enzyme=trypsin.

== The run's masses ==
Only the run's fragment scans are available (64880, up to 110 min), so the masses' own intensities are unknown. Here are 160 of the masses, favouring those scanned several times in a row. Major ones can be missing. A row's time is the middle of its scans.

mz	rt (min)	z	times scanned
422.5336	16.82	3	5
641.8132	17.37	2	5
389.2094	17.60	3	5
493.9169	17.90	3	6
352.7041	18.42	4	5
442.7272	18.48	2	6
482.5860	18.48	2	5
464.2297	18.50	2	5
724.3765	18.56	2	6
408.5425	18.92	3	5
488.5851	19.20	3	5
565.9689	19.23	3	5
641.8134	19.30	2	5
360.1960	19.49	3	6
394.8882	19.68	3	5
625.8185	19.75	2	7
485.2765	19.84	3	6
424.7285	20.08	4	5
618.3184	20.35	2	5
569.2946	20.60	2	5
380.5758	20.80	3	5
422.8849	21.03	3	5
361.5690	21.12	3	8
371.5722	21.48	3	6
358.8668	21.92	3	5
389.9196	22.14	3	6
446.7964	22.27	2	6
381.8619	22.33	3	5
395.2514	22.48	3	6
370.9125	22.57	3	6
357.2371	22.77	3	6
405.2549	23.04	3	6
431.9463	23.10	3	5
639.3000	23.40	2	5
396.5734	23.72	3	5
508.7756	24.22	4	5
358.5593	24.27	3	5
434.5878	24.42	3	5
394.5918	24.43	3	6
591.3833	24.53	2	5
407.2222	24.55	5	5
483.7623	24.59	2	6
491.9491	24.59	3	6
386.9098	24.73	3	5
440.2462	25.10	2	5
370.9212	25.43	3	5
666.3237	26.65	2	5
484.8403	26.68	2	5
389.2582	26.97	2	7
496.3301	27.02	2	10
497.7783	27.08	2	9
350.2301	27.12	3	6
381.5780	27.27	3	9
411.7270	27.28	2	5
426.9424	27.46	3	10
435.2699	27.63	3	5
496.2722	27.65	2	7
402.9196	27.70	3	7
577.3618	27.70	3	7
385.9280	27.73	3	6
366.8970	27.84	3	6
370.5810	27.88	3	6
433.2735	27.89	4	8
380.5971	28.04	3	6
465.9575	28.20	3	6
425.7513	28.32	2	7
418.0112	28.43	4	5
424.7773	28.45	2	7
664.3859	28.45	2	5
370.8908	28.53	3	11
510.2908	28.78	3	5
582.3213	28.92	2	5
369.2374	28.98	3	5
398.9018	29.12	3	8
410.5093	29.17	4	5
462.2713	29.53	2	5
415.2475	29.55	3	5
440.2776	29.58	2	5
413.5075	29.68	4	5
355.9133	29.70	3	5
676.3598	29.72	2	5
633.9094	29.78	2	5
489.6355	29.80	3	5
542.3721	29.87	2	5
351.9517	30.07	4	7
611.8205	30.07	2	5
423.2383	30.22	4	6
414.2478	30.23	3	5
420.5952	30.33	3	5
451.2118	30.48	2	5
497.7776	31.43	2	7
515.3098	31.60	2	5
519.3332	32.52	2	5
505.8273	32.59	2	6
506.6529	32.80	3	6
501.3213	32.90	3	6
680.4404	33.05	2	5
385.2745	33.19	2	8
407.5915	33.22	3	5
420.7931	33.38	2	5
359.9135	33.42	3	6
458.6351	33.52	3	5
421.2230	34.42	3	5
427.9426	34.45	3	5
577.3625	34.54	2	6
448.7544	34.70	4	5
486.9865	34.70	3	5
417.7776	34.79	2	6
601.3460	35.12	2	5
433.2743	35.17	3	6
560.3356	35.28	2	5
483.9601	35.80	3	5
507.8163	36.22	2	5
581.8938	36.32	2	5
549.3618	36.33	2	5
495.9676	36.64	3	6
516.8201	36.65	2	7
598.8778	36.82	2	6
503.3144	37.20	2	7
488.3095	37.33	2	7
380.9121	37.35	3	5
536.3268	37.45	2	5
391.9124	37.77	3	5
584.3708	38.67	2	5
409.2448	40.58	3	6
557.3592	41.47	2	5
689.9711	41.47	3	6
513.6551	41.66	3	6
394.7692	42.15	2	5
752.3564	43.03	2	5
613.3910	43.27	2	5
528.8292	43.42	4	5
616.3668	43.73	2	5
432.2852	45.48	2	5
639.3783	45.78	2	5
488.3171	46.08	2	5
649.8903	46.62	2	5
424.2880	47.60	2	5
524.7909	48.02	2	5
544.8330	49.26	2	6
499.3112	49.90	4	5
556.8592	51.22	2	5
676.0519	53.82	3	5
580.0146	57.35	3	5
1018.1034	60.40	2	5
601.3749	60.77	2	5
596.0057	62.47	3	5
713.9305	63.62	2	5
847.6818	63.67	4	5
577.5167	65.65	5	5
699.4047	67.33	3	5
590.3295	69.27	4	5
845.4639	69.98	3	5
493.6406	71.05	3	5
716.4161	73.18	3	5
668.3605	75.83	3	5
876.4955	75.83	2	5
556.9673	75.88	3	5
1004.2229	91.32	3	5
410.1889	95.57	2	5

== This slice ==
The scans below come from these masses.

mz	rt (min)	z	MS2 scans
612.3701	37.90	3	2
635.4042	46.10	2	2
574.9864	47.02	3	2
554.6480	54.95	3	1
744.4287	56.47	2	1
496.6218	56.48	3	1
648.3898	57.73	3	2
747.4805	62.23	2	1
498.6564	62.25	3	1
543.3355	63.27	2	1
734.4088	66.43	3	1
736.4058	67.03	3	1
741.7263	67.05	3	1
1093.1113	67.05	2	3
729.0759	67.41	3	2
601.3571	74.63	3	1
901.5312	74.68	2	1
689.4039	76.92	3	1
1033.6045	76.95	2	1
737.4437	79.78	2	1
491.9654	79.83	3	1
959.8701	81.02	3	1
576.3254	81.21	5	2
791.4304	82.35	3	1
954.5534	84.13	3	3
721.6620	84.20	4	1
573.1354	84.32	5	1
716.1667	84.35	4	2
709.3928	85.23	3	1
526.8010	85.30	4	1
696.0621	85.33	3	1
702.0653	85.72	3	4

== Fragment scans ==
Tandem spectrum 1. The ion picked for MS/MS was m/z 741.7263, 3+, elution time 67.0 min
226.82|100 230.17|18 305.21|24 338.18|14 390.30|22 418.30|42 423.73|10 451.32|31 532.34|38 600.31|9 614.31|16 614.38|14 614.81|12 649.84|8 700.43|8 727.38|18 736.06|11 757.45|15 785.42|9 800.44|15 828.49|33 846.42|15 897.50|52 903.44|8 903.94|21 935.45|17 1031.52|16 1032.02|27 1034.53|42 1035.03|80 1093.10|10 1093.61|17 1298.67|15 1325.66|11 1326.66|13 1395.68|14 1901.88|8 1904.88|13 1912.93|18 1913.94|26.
What it could be: no reliable match

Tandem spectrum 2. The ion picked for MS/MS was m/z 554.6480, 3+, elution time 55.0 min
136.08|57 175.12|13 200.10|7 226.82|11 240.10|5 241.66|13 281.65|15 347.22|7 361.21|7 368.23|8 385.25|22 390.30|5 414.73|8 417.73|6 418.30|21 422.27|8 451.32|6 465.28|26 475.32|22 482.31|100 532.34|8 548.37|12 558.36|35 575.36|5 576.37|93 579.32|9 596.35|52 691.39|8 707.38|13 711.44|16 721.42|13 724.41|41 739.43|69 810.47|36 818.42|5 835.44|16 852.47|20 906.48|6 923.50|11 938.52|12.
What it could be:
1) [+304.2071]-LGTYAQQNPPIR [99%]
Fragment ions: y4 = 482.31; b3 = 576.37; b4 = 739.43; Imm-Y = 136.08; y5 = 596.35; y6 = 724.41; b5 = 810.47; b3-H2O = 558.36; y4-NH3 = 465.28; b2 = 475.32; y3 = 385.25; b1 = 418.30; y7 = 852.47; a4 = 711.44; y7-NH3 = 835.44; y4++ = 241.66; b4-H2O = 721.42; y1 = 175.12; y6-NH3 = 707.38; a3 = 548.37; b6 = 938.52; y8 = 923.50; y5-NH3 = 579.32; y3-NH3 = 368.23; int AQ = 200.10; y8-NH3 = 906.48; a1 = 390.30

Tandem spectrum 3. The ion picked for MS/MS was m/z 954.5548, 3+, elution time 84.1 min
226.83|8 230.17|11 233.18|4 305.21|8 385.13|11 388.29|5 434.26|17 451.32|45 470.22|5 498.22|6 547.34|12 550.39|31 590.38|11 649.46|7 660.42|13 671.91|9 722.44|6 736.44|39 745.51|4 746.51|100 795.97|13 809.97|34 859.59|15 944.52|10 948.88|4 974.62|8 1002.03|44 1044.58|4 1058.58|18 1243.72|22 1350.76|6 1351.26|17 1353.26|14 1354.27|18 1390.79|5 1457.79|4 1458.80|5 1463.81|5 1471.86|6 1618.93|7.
What it could be:
1) [+304.2071]-ELLSK[+304.2071]YEFPGDDIPVVK[+304.2071] [99%]
Fragment ions: y4 = 746.51; y1 = 451.32; b12++ = 1002.03; b7++ = 736.44; b8++ = 809.97; y2 = 550.39; y9 = 1243.72; b13++ = 1058.58; b1 = 434.26; y5 = 859.59; b3 = 660.42; b2 = 547.34; b5++ = 590.38; int PGDD = 385.13; b11++ = 944.52; b6++ = 671.91; y6 = 974.62; tag ion = 305.21; b8 = 1618.93; y3 = 649.46; b7 = 1471.86; int PGDDI = 498.22; y10 = 1390.79; p-NH3+++ = 948.88

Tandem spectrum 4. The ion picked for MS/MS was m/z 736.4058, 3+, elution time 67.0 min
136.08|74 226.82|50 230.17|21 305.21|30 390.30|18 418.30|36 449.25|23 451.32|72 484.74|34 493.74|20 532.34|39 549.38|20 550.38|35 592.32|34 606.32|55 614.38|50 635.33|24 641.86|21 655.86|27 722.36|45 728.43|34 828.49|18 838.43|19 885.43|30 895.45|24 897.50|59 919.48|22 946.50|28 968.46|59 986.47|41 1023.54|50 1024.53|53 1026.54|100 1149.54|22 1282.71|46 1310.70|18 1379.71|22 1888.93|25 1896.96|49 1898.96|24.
What it could be: no reliable match

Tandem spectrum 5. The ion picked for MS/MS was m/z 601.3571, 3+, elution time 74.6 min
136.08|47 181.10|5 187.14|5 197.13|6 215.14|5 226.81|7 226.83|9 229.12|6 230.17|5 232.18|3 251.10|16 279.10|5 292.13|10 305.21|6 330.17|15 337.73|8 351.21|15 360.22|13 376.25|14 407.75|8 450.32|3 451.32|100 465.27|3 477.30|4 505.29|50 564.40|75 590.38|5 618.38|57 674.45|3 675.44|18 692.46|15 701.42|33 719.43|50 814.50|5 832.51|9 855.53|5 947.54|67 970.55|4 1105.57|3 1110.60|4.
What it could be:
1) [+304.2071]-AEITLDYQLK[+304.2071] [99%]
Fragment ions: y1 = 451.32; y2 = 564.40; b6 = 947.54; b3 = 618.38; b2 = 505.29; b4 = 719.43; Imm-Y = 136.08; b4-H2O = 701.42; y3-NH3 = 675.44; int DY-CO = 251.10; y3 = 692.46; int TLD = 330.17; b1 = 376.25; int YQ = 292.13; b5 = 832.51; tag ion = 305.21; int LD = 229.12; int IT-H2O = 197.13; a3 = 590.38; y4 = 855.53; int IT = 215.14; int IT-CO = 187.14; int DY = 279.10; b5-H2O = 814.50; a2 = 477.30; y5 = 970.55; b7 = 1110.60; y3-H2O = 674.45

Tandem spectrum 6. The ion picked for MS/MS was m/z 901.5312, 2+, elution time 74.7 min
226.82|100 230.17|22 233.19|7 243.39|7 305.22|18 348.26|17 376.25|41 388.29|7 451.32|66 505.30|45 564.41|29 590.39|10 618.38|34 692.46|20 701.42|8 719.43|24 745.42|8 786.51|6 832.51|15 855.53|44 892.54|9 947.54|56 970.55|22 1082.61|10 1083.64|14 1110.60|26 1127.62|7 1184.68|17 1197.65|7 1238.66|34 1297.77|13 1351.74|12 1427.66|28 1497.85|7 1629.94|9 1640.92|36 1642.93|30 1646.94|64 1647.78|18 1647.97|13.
Same neutral mass as scan 5, at another charge and at about the same time. The peaks in common include that scan's b5, b6, b7, y1, y2, y3, y4 and y5.
What it could be:
1) [+304.2071]-AEITLDYQLK[+304.2071] [99%]
Fragment ions: y1 = 451.32; b6 = 947.54; b2 = 505.30; y4 = 855.53; b1 = 376.25; b8 = 1238.66; b3 = 618.38; y2 = 564.41; b7 = 1110.60; b4 = 719.43; y5 = 970.55; y3 = 692.46; tag ion = 305.22; y7 = 1184.68; a1 = 348.26; b5 = 832.51; y6 = 1083.64; y8 = 1297.77; b9 = 1351.74; a3 = 590.39; a7 = 1082.61; b4-H2O = 701.42

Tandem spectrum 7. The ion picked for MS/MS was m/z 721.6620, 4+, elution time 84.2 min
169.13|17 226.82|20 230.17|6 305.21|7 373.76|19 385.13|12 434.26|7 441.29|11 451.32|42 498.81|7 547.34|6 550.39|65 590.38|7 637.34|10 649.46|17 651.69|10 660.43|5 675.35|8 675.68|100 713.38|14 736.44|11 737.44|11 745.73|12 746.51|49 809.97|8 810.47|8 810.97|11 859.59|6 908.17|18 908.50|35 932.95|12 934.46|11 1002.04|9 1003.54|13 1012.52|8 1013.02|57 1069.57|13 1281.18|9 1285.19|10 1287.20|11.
Relative to scan 3, this peptide measures about 21.98 Da heavier. Shared peaks include scan 3's b5++, b7++, b8++, y1, y2, y3, y4 and y5. Moved by the same mass, divided by the ion's charge: that scan's b12++ to 1013.02, b13++ to 1069.57.
What it could be:
1) [+304.2071]-ELLSK[+304.2071]YEFPGDDIPVVK[+304.2071] and a sodium ion in place of a proton (+21.982 Da), position not fixed by the fragments [90%]
Fragment ions: y2 = 550.39; b12++ = 1013.02; y4 = 746.51; y1 = 451.32; y4++ = 373.76; y3 = 649.46; b13++ = 1069.57; b7++ = 736.44; b8++ 13C2 = 810.97; b8++ 13C = 810.47; b8++ = 809.97; b5++ = 590.38; b1 = 434.26; tag ion = 305.21; y6++ = 498.81; y5 = 859.59; b2 = 547.34; b3 = 660.43

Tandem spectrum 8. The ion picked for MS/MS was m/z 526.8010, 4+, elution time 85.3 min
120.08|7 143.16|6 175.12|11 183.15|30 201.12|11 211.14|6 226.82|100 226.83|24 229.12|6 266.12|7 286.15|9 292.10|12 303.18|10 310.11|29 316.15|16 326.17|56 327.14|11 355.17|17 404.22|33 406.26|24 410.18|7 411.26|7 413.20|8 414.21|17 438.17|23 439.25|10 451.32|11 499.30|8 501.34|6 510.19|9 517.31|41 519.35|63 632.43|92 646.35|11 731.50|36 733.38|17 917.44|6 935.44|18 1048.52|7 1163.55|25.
What it could be:
1) [+304.2071]-TILVPIDISDSELTQR [99%]
Fragment ions: b3 = 632.43; b2 = 519.35; int PID = 326.17; y4 = 517.31; b4 = 731.50; y3 = 404.22; int PI-CO = 183.15; y10 = 1163.55; b1 = 406.26; y8 = 935.44; y6 = 733.38; int DIS = 316.15; y1 = 175.12; int IS = 201.12; y5 = 646.35; y2 = 303.18; int PIDI = 439.25; y2-NH3 = 286.15; y4-H2O = 499.30; b2-H2O = 501.34; int PI = 211.14; int ID = 229.12

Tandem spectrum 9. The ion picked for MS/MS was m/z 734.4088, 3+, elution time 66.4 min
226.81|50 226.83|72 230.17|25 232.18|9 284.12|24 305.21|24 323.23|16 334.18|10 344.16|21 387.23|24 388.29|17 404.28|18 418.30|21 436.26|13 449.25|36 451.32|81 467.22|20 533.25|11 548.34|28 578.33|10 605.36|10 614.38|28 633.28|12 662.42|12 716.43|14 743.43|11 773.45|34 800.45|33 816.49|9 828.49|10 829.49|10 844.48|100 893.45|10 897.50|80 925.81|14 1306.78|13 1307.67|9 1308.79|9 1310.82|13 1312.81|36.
What it could be:
1) [+304.2071]-INP[+15.9949]AGAPTYVPGEYK[+304.2071] [35%]
2) other [65%]
Fragment ions: b6 = 844.48; y1 = 451.32; y5 = 897.50; y5++ = 449.25; b5 = 773.45; y4 = 800.45; y2 = 614.38; tag ion = 305.21; int PGE = 284.12; b1 = 418.30; b4 = 716.43; y3 = 743.43; a6 = 816.49

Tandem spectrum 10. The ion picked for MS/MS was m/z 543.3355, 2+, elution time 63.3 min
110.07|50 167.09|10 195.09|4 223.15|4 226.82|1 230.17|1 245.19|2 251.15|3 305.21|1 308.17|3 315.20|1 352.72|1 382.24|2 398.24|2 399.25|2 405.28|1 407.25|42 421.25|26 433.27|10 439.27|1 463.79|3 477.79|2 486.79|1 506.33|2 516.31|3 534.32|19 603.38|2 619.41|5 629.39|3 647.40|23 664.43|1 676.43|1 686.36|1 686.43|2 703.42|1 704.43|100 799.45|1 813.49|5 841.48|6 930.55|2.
What it could be:
1) [+304.2071]-QTLGHIL [99%]
Fragment ions: b4 = 704.43; Imm-H = 110.07; b5++ = 421.25; b3 = 647.40; b2 = 534.32; b1 = 433.27; int GH-CO = 167.09; b5 = 841.48; a3 = 619.41; a5 = 813.49; int HI-CO = 223.15; int GH = 195.09; b3-H2O = 629.39; int LGH = 308.17; int HI = 251.15; b2-H2O = 516.31; y3 = 382.24; y2 = 245.19; a2 = 506.33; b6++ = 477.79; a4 = 676.43; y4 = 439.27; a1 = 405.28; tag ion = 305.21

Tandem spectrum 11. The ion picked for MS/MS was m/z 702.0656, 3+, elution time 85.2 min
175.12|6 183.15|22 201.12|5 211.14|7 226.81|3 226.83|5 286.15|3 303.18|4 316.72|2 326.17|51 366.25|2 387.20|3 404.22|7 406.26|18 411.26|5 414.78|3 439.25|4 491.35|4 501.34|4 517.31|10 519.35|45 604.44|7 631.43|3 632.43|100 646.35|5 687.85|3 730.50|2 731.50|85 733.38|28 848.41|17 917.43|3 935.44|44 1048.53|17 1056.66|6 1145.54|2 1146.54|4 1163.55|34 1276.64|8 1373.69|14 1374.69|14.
The same neutral mass as scan 8, at another charge and at about the same time. The peaks in common include that scan's y1, y2, y3, y4, y5, y6, y8 and y10.
What it could be:
1) [+304.2071]-TILVPIDISDSELTQR [99%]
Fragment ions: b3 = 632.43; b4 = 731.50; int PID = 326.17; b2 = 519.35; y8 = 935.44; y10 = 1163.55; y6 = 733.38; int PI-CO = 183.15; b1 = 406.26; y7 = 848.41; y9 = 1048.53; y12 13C = 1374.69; y12 = 1373.69; y4 = 517.31; y11 = 1276.64; y3 = 404.22; int PI = 211.14; a3 = 604.44; b7 = 1056.66; y1 = 175.12; y5 = 646.35; int IS = 201.12; y2 = 303.18; int PIDI = 439.25; a2 = 491.35; b2-H2O = 501.34; y3-NH3 = 387.20; y8-H2O = 917.43; y2-NH3 = 286.15; y10-H2O = 1145.54

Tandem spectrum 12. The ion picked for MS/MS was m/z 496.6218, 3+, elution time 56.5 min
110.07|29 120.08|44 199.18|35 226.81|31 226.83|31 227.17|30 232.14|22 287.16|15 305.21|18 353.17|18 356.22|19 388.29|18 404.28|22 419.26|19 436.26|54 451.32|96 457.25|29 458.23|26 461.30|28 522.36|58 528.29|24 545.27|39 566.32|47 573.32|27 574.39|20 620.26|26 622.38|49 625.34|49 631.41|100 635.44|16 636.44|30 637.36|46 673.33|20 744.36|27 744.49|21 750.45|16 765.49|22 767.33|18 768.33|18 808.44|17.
What it could be:
1) [+304.2071]-VGLGIAQSPEGR [99%]
Fragment ions: b4 = 631.41; y5 = 545.27; b2 = 461.30; y7 = 744.36; y4 = 458.23; y2 = 232.14; b1 = 404.28; b5 = 744.49; b3 = 574.39; y6 = 673.33; tag ion = 305.21
Probable co-eluting peptide: [+304.2071]-NFALNPAGGPAR (3+), giving y5 = 457.25; y6 = 528.29; b2 = 566.32; y7 = 625.34; b3 = 637.36; b4 = 750.45

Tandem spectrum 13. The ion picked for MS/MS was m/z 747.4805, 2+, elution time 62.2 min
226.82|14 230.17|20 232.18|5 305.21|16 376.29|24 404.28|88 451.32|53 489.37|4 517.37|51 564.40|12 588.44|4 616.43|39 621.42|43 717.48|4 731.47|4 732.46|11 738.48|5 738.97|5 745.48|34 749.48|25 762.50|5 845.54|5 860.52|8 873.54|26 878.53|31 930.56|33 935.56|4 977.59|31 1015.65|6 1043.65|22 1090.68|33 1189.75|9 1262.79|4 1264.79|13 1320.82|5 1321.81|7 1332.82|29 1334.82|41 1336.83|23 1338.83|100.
What it could be:
1) [+304.2071]-VIVEQGIK[+304.2071] [99%]
Fragment ions: b1 = 404.28; y1 = 451.32; b2 = 517.37; y3 = 621.42; b3 = 616.43; b4 = 745.48; b6 = 930.56; y7 = 1090.68; y5 = 878.53; y6 = 977.59; b5 = 873.54; y4 = 749.48; a1 = 376.29; b7 = 1043.65; tag ion = 305.21; y2 = 564.40; y4-NH3 = 732.46; y5-H2O = 860.52; a7 = 1015.65; p-NH3++ = 738.97; p-H2O++ = 738.48; a5 = 845.54; y4-H2O = 731.47; a4 = 717.48; a3 = 588.44; a2 = 489.37

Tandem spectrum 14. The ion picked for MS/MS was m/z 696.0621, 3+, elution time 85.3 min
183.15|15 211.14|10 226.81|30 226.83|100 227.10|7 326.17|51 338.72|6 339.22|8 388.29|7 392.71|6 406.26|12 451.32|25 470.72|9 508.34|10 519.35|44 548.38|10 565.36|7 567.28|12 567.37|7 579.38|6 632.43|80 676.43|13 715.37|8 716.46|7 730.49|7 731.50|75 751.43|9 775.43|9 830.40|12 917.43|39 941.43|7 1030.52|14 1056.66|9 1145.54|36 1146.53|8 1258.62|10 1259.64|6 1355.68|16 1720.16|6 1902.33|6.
What it could be:
1) [+304.2071]-TILVPIDISDSELT[-18.0106]QR [40%]
2) [+304.2071]-TILVPIDISDS[-18.0106]ELTQR [25%]
3) [+304.2071]-TILVPIDISDSE[-18.0106]LTQR [15%]
4) [+304.2071]-TILVPIDISD[-18.0106]SELTQR [5%]
5) other [15%]
Localization is not certain.
Fragment ions (top candidate): b3 = 632.43; b4 = 731.50; int PID = 326.17; b2 = 519.35; y8 = 917.43; y10 = 1145.54; y12 = 1355.68; int PI-CO = 183.15; y9 = 1030.52; b1 = 406.26; y7 = 830.40; int PI = 211.14; y11 = 1258.62; y14-H2O++ = 775.43; b7 = 1056.66; y6 = 715.37

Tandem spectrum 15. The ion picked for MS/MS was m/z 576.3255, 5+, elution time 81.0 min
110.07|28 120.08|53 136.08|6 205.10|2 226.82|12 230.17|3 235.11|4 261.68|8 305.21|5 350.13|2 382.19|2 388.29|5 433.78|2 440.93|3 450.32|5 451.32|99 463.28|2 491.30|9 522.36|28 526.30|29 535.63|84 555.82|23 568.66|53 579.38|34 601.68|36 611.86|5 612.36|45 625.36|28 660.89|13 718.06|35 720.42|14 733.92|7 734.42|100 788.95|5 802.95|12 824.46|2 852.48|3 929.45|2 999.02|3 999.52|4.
What it could be:
1) [+304.2071]-K[+304.2071]EDELPFHVVAYDFGAK[+304.2071] [99%]
Fragment ions: b7++ = 734.42; y1 = 451.32; b8+++ = 535.63; Imm-F = 120.08; b9+++ = 568.66; b5++ = 612.36; b10+++ = 601.68; b13+++ = 718.06; y3 = 579.38; y2 = 522.36; Imm-H = 110.07; b11+++ = 625.36; b4++ = 555.82; b6++ = 660.89; b8++ = 802.95; b3++ = 491.30; y2++ = 261.68; Imm-Y = 136.08; tag ion = 305.21; int AY = 235.11; b9++ = 852.48; int PFH = 382.19; int FG = 205.10; int AYD = 350.13; b2++ = 433.78

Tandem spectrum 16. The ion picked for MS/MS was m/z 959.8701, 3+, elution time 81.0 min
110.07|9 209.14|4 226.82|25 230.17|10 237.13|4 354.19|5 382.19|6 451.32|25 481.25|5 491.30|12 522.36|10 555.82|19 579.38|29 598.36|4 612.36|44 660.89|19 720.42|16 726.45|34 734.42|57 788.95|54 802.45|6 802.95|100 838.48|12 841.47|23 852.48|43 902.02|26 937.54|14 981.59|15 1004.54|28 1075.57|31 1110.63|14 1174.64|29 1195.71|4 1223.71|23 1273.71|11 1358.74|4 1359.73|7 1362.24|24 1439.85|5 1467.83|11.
Same neutral mass as scan 15, at another charge and at about the same time. Shared peaks include scan 15's b5++, b6++, b7++, b8++, b9++, y1, y2 and y3.
What it could be:
1) [+304.2071]-K[+304.2071]EDELPFHVVAYDFGAK[+304.2071] [99%]
Fragment ions: b8++ = 802.95; b7++ = 734.42; b5++ = 612.36; b9++ = 852.48; y4 = 726.45; y7 = 1075.57; y8 = 1174.64; y3 = 579.38; y6 = 1004.54; b10++ = 902.02; y1 = 451.32; y5 = 841.47; b5 = 1223.71; b4++ = 555.82; b6++ = 660.89; b3 = 981.59; b4 = 1110.63; b11++ = 937.54; b3++ = 491.30; b7 = 1467.83; y9 = 1273.71; y2 = 522.36; Imm-H = 110.07; int PFH = 382.19; int PFHV = 481.25; a5 = 1195.71; int HV-CO = 209.14; int HV = 237.13

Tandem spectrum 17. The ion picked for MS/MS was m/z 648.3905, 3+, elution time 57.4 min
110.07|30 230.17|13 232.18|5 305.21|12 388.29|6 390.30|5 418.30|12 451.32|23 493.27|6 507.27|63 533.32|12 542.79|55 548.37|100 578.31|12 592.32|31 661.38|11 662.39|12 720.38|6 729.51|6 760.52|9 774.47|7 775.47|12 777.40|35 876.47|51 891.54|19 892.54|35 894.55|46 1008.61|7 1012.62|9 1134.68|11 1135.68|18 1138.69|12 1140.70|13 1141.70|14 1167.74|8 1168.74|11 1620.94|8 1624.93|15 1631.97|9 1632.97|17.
What it could be:
1) [+304.2071]-SADAAGVHAVIVPK[+304.2071] [99%]
Fragment ions: y2 = 548.37; b8++ = 507.27; b9++ = 542.79; b7 = 876.47; b6 = 777.40; b10++ = 592.32; Imm-H = 110.07; y1 = 451.32; tag ion = 305.21; b3 = 578.31; y4 = 760.52; b5 = 720.38

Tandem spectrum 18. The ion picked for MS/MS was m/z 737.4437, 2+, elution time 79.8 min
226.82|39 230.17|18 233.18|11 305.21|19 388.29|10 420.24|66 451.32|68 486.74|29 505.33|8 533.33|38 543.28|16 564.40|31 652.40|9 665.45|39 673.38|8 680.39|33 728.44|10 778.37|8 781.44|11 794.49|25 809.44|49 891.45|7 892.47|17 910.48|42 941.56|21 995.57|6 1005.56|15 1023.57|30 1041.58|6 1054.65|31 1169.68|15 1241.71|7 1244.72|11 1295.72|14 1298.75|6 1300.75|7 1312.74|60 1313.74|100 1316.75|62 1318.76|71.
What it could be:
1) [+304.2071]-DLFETLK[+304.2071] [99%]
Fragment ions: y1 = 451.32; b1 = 420.24; b4 = 809.44; b5 = 910.48; y3 = 665.45; b2 = 533.33; b3 = 680.39; y6 = 1054.65; y2 = 564.40; b6 = 1023.57; y4 = 794.49; y5 = 941.56; tag ion = 305.21; b5-H2O = 892.47; b6-H2O = 1005.56; a4 = 781.44; p-H2O++ = 728.44; a3 = 652.40; a2 = 505.33; a6 = 995.57

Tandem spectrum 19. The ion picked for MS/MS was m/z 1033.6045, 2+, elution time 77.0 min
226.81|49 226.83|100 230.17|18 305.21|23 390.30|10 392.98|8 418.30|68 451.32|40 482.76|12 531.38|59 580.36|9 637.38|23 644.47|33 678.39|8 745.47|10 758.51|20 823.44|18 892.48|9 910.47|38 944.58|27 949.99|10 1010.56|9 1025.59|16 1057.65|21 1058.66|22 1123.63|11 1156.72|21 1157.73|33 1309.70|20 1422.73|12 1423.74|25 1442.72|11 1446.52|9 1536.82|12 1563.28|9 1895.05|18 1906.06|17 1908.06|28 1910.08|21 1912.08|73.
What it could be:
1) [+304.2071]-LLINGELVSGEGEK[+304.2071] [99%]
Fragment ions: b1 = 418.30; b2 = 531.38; y1 = 451.32; y6 = 910.47; b3 = 644.47; b6 = 944.58; tag ion = 305.21; y3 = 637.38; b7 13C = 1058.66; b8 = 1156.72; b7 = 1057.65; b4 = 758.51; y5 = 823.44; y11 = 1422.73; a1 = 390.30; y6-H2O = 892.48; y2 = 580.36

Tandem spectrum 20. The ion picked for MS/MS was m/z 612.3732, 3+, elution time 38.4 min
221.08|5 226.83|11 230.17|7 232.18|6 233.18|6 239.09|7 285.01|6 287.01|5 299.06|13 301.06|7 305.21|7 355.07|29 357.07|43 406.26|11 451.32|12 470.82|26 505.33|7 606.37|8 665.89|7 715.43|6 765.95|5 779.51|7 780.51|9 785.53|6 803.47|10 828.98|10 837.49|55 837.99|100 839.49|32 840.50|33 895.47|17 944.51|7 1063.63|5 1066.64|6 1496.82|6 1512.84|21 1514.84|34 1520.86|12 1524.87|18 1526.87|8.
What it could be:
1) [+304.2071]-TVTSSDGK[+304.2071]K[+304.2071] [90%]
Fragment ions: y3++ = 470.82; b6 = 895.47; y1 = 451.32; b1 = 406.26; b3 = 606.37; tag ion = 305.21; y7++ = 665.89; b2 = 505.33; y8++ = 715.43

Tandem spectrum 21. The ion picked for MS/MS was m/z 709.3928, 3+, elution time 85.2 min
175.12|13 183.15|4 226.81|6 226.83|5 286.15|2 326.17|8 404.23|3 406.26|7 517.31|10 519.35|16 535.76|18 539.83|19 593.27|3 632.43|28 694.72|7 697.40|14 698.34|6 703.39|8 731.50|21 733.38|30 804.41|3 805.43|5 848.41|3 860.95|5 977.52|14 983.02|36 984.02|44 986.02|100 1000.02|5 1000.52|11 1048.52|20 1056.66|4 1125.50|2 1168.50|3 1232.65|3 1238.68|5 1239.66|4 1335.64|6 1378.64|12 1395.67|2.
Against scan 11, the neutral mass is about 21.98 Da heavier. The peaks in common include that scan's b3, b4, y1, y3, y4, y6, y7 and y9. Shifted by that mass: scan 11's y12 to 1395.67.
What it could be:
1) [+304.2071]-TILVPIDISDSELTQR with a sodium ion in place of a proton (+21.982 Da) (unlocalised) [90%]
Fragment ions: y6 = 733.38; b3 = 632.43; b4 = 731.50; y9 = 1048.52; b2 = 519.35; y1 = 175.12; y12-NH3 = 1378.64; y4 = 517.31; p-H2O+++ = 703.39; b1 = 406.26; y12++ = 698.34; y15++ = 860.95; y7 = 848.41; y3 = 404.23; y10-NH3 = 1168.50; y14++ = 804.41; y10++ = 593.27; y12 = 1395.67; y2-NH3 = 286.15

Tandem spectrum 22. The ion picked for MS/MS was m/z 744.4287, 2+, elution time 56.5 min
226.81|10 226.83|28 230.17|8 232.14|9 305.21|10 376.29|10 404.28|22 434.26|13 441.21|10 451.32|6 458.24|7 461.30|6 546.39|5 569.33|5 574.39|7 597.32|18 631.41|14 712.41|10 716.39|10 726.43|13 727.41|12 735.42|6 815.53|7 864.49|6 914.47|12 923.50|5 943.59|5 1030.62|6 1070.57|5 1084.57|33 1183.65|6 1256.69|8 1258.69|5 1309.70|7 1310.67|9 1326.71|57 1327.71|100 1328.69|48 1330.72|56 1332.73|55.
The same neutral mass as scan 12, at another charge and at about the same time. Recurring here: scan 12's b1, b2, b3, b4, y2 and y4.
What it could be:
1) [+304.2071]-VGLGIAQSPEGR [99%]
Fragment ions: y11 = 1084.57; b1 = 404.28; b4 = 631.41; y9 = 914.47; a1 = 376.29; y4-NH3 = 441.21; tag ion = 305.21; y2 = 232.14; y4 = 458.24; b6 = 815.53; b3 = 574.39; b2 = 461.30; p-H2O++ = 735.42; b8 = 1030.62; b7 = 943.59; a3 = 546.39

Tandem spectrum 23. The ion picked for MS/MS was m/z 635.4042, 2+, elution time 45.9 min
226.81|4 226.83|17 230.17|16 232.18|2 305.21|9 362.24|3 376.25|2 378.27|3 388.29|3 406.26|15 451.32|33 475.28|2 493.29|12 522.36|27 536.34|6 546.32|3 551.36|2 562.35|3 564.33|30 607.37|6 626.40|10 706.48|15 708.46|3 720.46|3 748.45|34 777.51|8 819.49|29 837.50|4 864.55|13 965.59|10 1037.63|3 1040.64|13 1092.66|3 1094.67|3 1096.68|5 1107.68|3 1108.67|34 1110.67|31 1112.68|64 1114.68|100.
What it could be:
1) [+304.2071]-TSAALAK[+304.2071] [95%]
Fragment ions: b5 = 748.45; y1 = 451.32; b3 = 564.33; b6 = 819.49; y2 = 522.36; y4 = 706.48; b1 = 406.26; y6 = 864.55; b2 = 493.29; p-H2O++ = 626.40; tag ion = 305.21; y5 = 777.51; a3 = 536.34; b3-H2O = 546.32; a5 = 720.46; a1 = 378.27; b2-H2O = 475.28

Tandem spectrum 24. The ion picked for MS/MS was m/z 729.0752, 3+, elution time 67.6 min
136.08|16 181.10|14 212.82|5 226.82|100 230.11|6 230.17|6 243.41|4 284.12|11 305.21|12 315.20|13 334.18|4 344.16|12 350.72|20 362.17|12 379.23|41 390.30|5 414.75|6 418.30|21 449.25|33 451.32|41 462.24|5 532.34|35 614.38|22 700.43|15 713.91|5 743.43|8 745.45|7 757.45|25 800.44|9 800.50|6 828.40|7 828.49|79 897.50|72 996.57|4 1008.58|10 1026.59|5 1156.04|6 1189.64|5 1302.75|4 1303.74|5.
What it could be:
1) [+304.2071]-INPAGAPTYVPGEYK[+304.2071] [99%]
Fragment ions: b6 = 828.49; y5 = 897.50; y1 = 451.32; b2 = 532.34; y5++ = 449.25; b5 = 757.45; y2 = 614.38; b1 = 418.30; Imm-Y = 136.08; b4 = 700.43; tag ion = 305.21; int PTY = 362.17; int PTY-H2O = 344.16; int PGE = 284.12; b8-H2O = 1008.58; y4 = 800.44; y3 = 743.43; b8 = 1026.59; a1 = 390.30; y6 = 996.57

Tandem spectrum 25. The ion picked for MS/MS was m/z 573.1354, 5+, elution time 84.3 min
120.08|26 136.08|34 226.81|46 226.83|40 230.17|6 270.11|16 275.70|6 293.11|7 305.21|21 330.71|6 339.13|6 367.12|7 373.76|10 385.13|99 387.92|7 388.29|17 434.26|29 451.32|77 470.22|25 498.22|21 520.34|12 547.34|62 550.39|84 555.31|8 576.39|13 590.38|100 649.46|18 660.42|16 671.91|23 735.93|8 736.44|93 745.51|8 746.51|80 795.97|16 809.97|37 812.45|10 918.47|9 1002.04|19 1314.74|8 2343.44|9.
Same neutral mass as scan 3, at another charge and at about the same time. Shared peaks include that scan's b6++, b7++, b8++, b12++, y1, y2, y3 and y4.
What it could be:
1) [+304.2071]-ELLSK[+304.2071]YEFPGDDIPVVK[+304.2071] [99%]
Fragment ions: b5++ = 590.38; int PGDD = 385.13; b7++ = 736.44; y2 = 550.39; y4 = 746.51; y1 = 451.32; b2 = 547.34; b8++ = 809.97; Imm-Y = 136.08; b1 = 434.26; Imm-F = 120.08; b6++ = 671.91; int PGDDI = 498.22; tag ion = 305.21; b12++ = 1002.04; y3 = 649.46; b3 = 660.42; int PGD = 270.11; int SK[+304.2071] = 520.34; int SK[+304.2071]YE = 812.45; y4++ = 373.76; int YE = 293.11; y2++ = 275.70

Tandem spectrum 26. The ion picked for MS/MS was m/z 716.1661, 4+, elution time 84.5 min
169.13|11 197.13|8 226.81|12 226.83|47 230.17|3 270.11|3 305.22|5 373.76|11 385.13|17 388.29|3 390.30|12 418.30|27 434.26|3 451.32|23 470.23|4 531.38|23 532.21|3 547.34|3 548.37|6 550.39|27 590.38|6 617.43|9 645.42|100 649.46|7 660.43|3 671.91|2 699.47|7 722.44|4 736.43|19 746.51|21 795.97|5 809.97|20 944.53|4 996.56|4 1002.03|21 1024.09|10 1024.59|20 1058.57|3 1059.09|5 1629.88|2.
The same neutral mass as scan 25, at another charge and at about the same time. Recurring here: that scan's b7++, b8++, b12++, y1, y2, y3, y4 and y4++.
What it could be:
1) [+304.2071]-ELLSK[+304.2071]YEFPGDDIPVVK[+304.2071] [99%]
Fragment ions: y2 = 550.39; y1 = 451.32; b12++ = 1002.03; y4 = 746.51; b8++ = 809.97; b7++ = 736.43; int PGDD = 385.13; y4++ = 373.76; y3 = 649.46; b5++ = 590.38; tag ion = 305.22; b11++ = 944.53; b2 = 547.34; b3 = 660.43; b1 = 434.26; b13++ = 1058.57; int PGD = 270.11; b6++ = 671.91

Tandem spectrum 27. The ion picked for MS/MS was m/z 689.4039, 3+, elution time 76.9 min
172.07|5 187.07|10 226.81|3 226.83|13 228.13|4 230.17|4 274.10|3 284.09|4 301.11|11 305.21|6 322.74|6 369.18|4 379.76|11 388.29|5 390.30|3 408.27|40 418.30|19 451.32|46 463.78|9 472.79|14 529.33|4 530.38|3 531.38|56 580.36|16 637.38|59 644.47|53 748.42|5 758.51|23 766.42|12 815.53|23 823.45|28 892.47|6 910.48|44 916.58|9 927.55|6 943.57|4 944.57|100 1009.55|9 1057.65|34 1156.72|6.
Same neutral mass as scan 19, in a different charge state and at about the same time. The peaks in common include scan 19's b6, b7, b8, y1, y2, y3, y5 and y6.
What it could be:
1) [+304.2071]-LLINGELVSGEGEK[+304.2071] [99%]
Fragment ions: b6 = 944.57; y3 = 637.38; b2 = 531.38; b3 = 644.47; y1 = 451.32; y6 = 910.48; b7 = 1057.65; y5 = 823.45; b4 = 758.51; b5 = 815.53; b1 = 418.30; y2 = 580.36; y4 = 766.42; int NGE = 301.11; int GE = 187.07; a6 = 916.58; y7 = 1009.55; b8 = 1156.72; b6-NH3 = 927.55; tag ion = 305.21; y6-H2O = 892.47; int NG = 172.07; y4-H2O = 748.42; int IN = 228.13; a1 = 390.30; int SGE = 274.10

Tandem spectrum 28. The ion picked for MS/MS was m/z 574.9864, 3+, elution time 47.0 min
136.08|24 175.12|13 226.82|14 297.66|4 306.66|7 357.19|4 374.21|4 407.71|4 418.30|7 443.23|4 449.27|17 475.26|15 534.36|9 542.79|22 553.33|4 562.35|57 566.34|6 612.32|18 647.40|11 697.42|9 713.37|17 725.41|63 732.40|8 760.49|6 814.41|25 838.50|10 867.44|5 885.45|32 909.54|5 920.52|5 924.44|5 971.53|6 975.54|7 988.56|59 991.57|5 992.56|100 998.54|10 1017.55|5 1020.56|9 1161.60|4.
What it could be:
1) [+304.2071]-GSLYIATTHTQAR [99%]
Fragment ions: b7-H2O = 992.56; b4 = 725.41; b3 = 562.35; y8 = 885.45; y7 = 814.41; Imm-Y = 136.08; y5 = 612.32; y6 = 713.37; b2 = 449.27; y4 = 475.26; y1 = 175.12; y9 = 998.54; b5 = 838.50; a3 = 534.36; a4 = 697.42; y5++ = 306.66; b6 = 909.54; y8-H2O = 867.44; y5-H2O++ = 297.66; y7++ = 407.71; y3 = 374.21; y6++ = 357.19; y10 = 1161.60; y8++ = 443.23

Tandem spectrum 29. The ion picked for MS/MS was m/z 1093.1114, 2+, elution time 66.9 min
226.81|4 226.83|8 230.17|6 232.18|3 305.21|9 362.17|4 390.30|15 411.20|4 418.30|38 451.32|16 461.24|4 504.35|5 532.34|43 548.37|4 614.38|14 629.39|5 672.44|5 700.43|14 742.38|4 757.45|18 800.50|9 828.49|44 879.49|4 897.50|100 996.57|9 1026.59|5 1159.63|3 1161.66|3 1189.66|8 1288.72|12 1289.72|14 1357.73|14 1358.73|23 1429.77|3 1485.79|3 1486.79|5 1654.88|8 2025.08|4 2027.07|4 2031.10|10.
The same neutral mass as scan 24, at another charge. Recurring here: scan 24's b4, b5, b6, b8, y1, y2, y5 and y6.
What it could be:
1) [+304.2071]-INPAGAPTYVPGEYK[+304.2071] [99%]
Fragment ions: y5 = 897.50; b6 = 828.49; b2 = 532.34; b1 = 418.30; b5 = 757.45; y1 = 451.32; a1 = 390.30; b4 = 700.43; b10 13C = 1289.72; y2 = 614.38; y9 = 1357.73; b10 = 1288.72; tag ion = 305.21; y6 = 996.57; b9 = 1189.66; a4 = 672.44; a2 = 504.35; y11 13C = 1486.79; b3 = 629.39; b8 = 1026.59; int PTY = 362.17; y5-H2O = 879.49; int PTYV = 461.24; y7 = 1159.63; a9 = 1161.66; y11 = 1485.79

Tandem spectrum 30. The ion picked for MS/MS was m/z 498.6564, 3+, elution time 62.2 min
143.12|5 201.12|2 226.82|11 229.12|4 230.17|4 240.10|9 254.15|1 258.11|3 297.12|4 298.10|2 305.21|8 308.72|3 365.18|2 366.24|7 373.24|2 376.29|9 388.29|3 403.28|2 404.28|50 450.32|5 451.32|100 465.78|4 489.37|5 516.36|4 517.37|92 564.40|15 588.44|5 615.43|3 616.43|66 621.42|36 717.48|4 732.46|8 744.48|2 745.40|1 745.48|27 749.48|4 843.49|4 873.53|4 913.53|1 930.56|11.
The same neutral mass as scan 13, at another charge and at about the same time. Recurring here: that scan's b3, b4, b5, b6, y1, y2, y3 and y4.
What it could be:
1) [+304.2071]-VIVEQGIK[+304.2071] [99%]
Fragment ions: y1 = 451.32; b2 = 517.37; b3 = 616.43; b1 = 404.28; y3 = 621.42; b4 = 745.48; y2 = 564.40; b6 = 930.56; a1 = 376.29; int EQ-H2O = 240.10; tag ion = 305.21; y4-NH3 = 732.46; a2 = 489.37; a3 = 588.44; y4 = 749.48; a4 = 717.48; int VE = 229.12; b5 = 873.53; int EQ = 258.11; int VE-CO = 201.12; b6-NH3 = 913.53

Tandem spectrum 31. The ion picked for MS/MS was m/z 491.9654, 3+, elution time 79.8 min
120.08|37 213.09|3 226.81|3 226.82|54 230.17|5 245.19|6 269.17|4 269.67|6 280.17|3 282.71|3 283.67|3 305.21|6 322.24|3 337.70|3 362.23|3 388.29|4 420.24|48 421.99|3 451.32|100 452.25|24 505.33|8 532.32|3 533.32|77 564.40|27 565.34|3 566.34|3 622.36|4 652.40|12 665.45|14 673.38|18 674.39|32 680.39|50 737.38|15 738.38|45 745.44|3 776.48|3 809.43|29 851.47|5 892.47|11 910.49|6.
Same neutral mass as scan 18, in a different charge state and at about the same time. The peaks in common include that scan's b1, b2, b3, b4, b5, y1, y2 and y3.
What it could be:
1) [+304.2071]-DLFETLK[+304.2071] [99%]
Fragment ions: y1 = 451.32; b2 = 533.32; b3 = 680.39; b1 = 420.24; Imm-F = 120.08; b4 = 809.43; y2 = 564.40; y3 = 665.45; a3 = 652.40; b5-H2O = 892.47; a2 = 505.33; b5 = 910.49; tag ion = 305.21; y4-H2O = 776.48; y2++ = 282.71

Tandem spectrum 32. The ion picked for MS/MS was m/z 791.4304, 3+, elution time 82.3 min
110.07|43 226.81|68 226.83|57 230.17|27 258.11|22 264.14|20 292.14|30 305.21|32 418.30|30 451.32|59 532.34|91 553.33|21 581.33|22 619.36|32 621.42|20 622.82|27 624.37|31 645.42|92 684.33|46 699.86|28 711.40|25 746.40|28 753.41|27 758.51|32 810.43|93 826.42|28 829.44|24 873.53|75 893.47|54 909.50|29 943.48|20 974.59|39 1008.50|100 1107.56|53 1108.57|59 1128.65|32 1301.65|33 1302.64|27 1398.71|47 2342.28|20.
What it could be:
1) [+304.2071]-INIIDTPGHVDFTIEVER [99%]
Fragment ions: y8 = 1008.50; b3 = 645.42; b2 = 532.34; b5 = 873.53; y9 13C = 1108.57; y7 = 893.47; y9 = 1107.56; y12 = 1398.71; Imm-H = 110.07; b6 = 974.59; y11 = 1301.65; b8 = 1128.65; b4 = 758.51; tag ion = 305.21; b9-H2O++ = 624.37; int PGH = 292.14; b1 = 418.30; y12++ = 699.86; y6 = 746.40; y10++ = 622.82

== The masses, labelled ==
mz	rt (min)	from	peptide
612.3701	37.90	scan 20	[+304.2071]-TVTSSDGK[+304.2071]K[+304.2071]
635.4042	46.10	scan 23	[+304.2071]-TSAALAK[+304.2071]
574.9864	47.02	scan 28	[+304.2071]-GSLYIATTHTQAR
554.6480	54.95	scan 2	[+304.2071]-LGTYAQQNPPIR
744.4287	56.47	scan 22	[+304.2071]-VGLGIAQSPEGR
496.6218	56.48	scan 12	[+304.2071]-VGLGIAQSPEGR
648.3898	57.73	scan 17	[+304.2071]-SADAAGVHAVIVPK[+304.2071]
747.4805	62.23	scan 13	[+304.2071]-VIVEQGIK[+304.2071]
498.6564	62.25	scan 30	[+304.2071]-VIVEQGIK[+304.2071]
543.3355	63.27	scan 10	[+304.2071]-QTLGHIL
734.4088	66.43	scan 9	[+304.2071]-INP[+15.9949]AGAPTYVPGEYK[+304.2071] (only a guess)
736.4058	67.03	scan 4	unknown
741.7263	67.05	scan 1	unknown
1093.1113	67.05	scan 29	[+304.2071]-INPAGAPTYVPGEYK[+304.2071]
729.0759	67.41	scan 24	[+304.2071]-INPAGAPTYVPGEYK[+304.2071]
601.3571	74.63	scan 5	[+304.2071]-AEITLDYQLK[+304.2071]
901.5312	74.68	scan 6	[+304.2071]-AEITLDYQLK[+304.2071]
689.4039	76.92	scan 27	[+304.2071]-LLINGELVSGEGEK[+304.2071]
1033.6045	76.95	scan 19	[+304.2071]-LLINGELVSGEGEK[+304.2071]
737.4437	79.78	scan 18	[+304.2071]-DLFETLK[+304.2071]
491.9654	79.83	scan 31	[+304.2071]-DLFETLK[+304.2071]
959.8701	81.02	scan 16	[+304.2071]-K[+304.2071]EDELPFHVVAYDFGAK[+304.2071]
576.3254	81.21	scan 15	[+304.2071]-K[+304.2071]EDELPFHVVAYDFGAK[+304.2071]
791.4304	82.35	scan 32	[+304.2071]-INIIDTPGHVDFTIEVER
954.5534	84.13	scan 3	[+304.2071]-ELLSK[+304.2071]YEFPGDDIPVVK[+304.2071]
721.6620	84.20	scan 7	[+304.2071]-ELLSK[+304.2071]YEFPGDDIPVVK[+304.2071] and a sodium ion in place of a proton (+21.982 Da), position not fixed by the fragments
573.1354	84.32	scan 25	[+304.2071]-ELLSK[+304.2071]YEFPGDDIPVVK[+304.2071]
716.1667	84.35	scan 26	[+304.2071]-ELLSK[+304.2071]YEFPGDDIPVVK[+304.2071]
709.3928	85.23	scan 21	[+304.2071]-TILVPIDISDSELTQR + a sodium ion in place of a proton (+21.982 Da) (site open)
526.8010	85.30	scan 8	[+304.2071]-TILVPIDISDSELTQR
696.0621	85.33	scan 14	[+304.2071]-TILVPIDISDSELT[-18.0106]QR (site uncertain)
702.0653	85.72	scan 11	[+304.2071]-TILVPIDISDSELTQR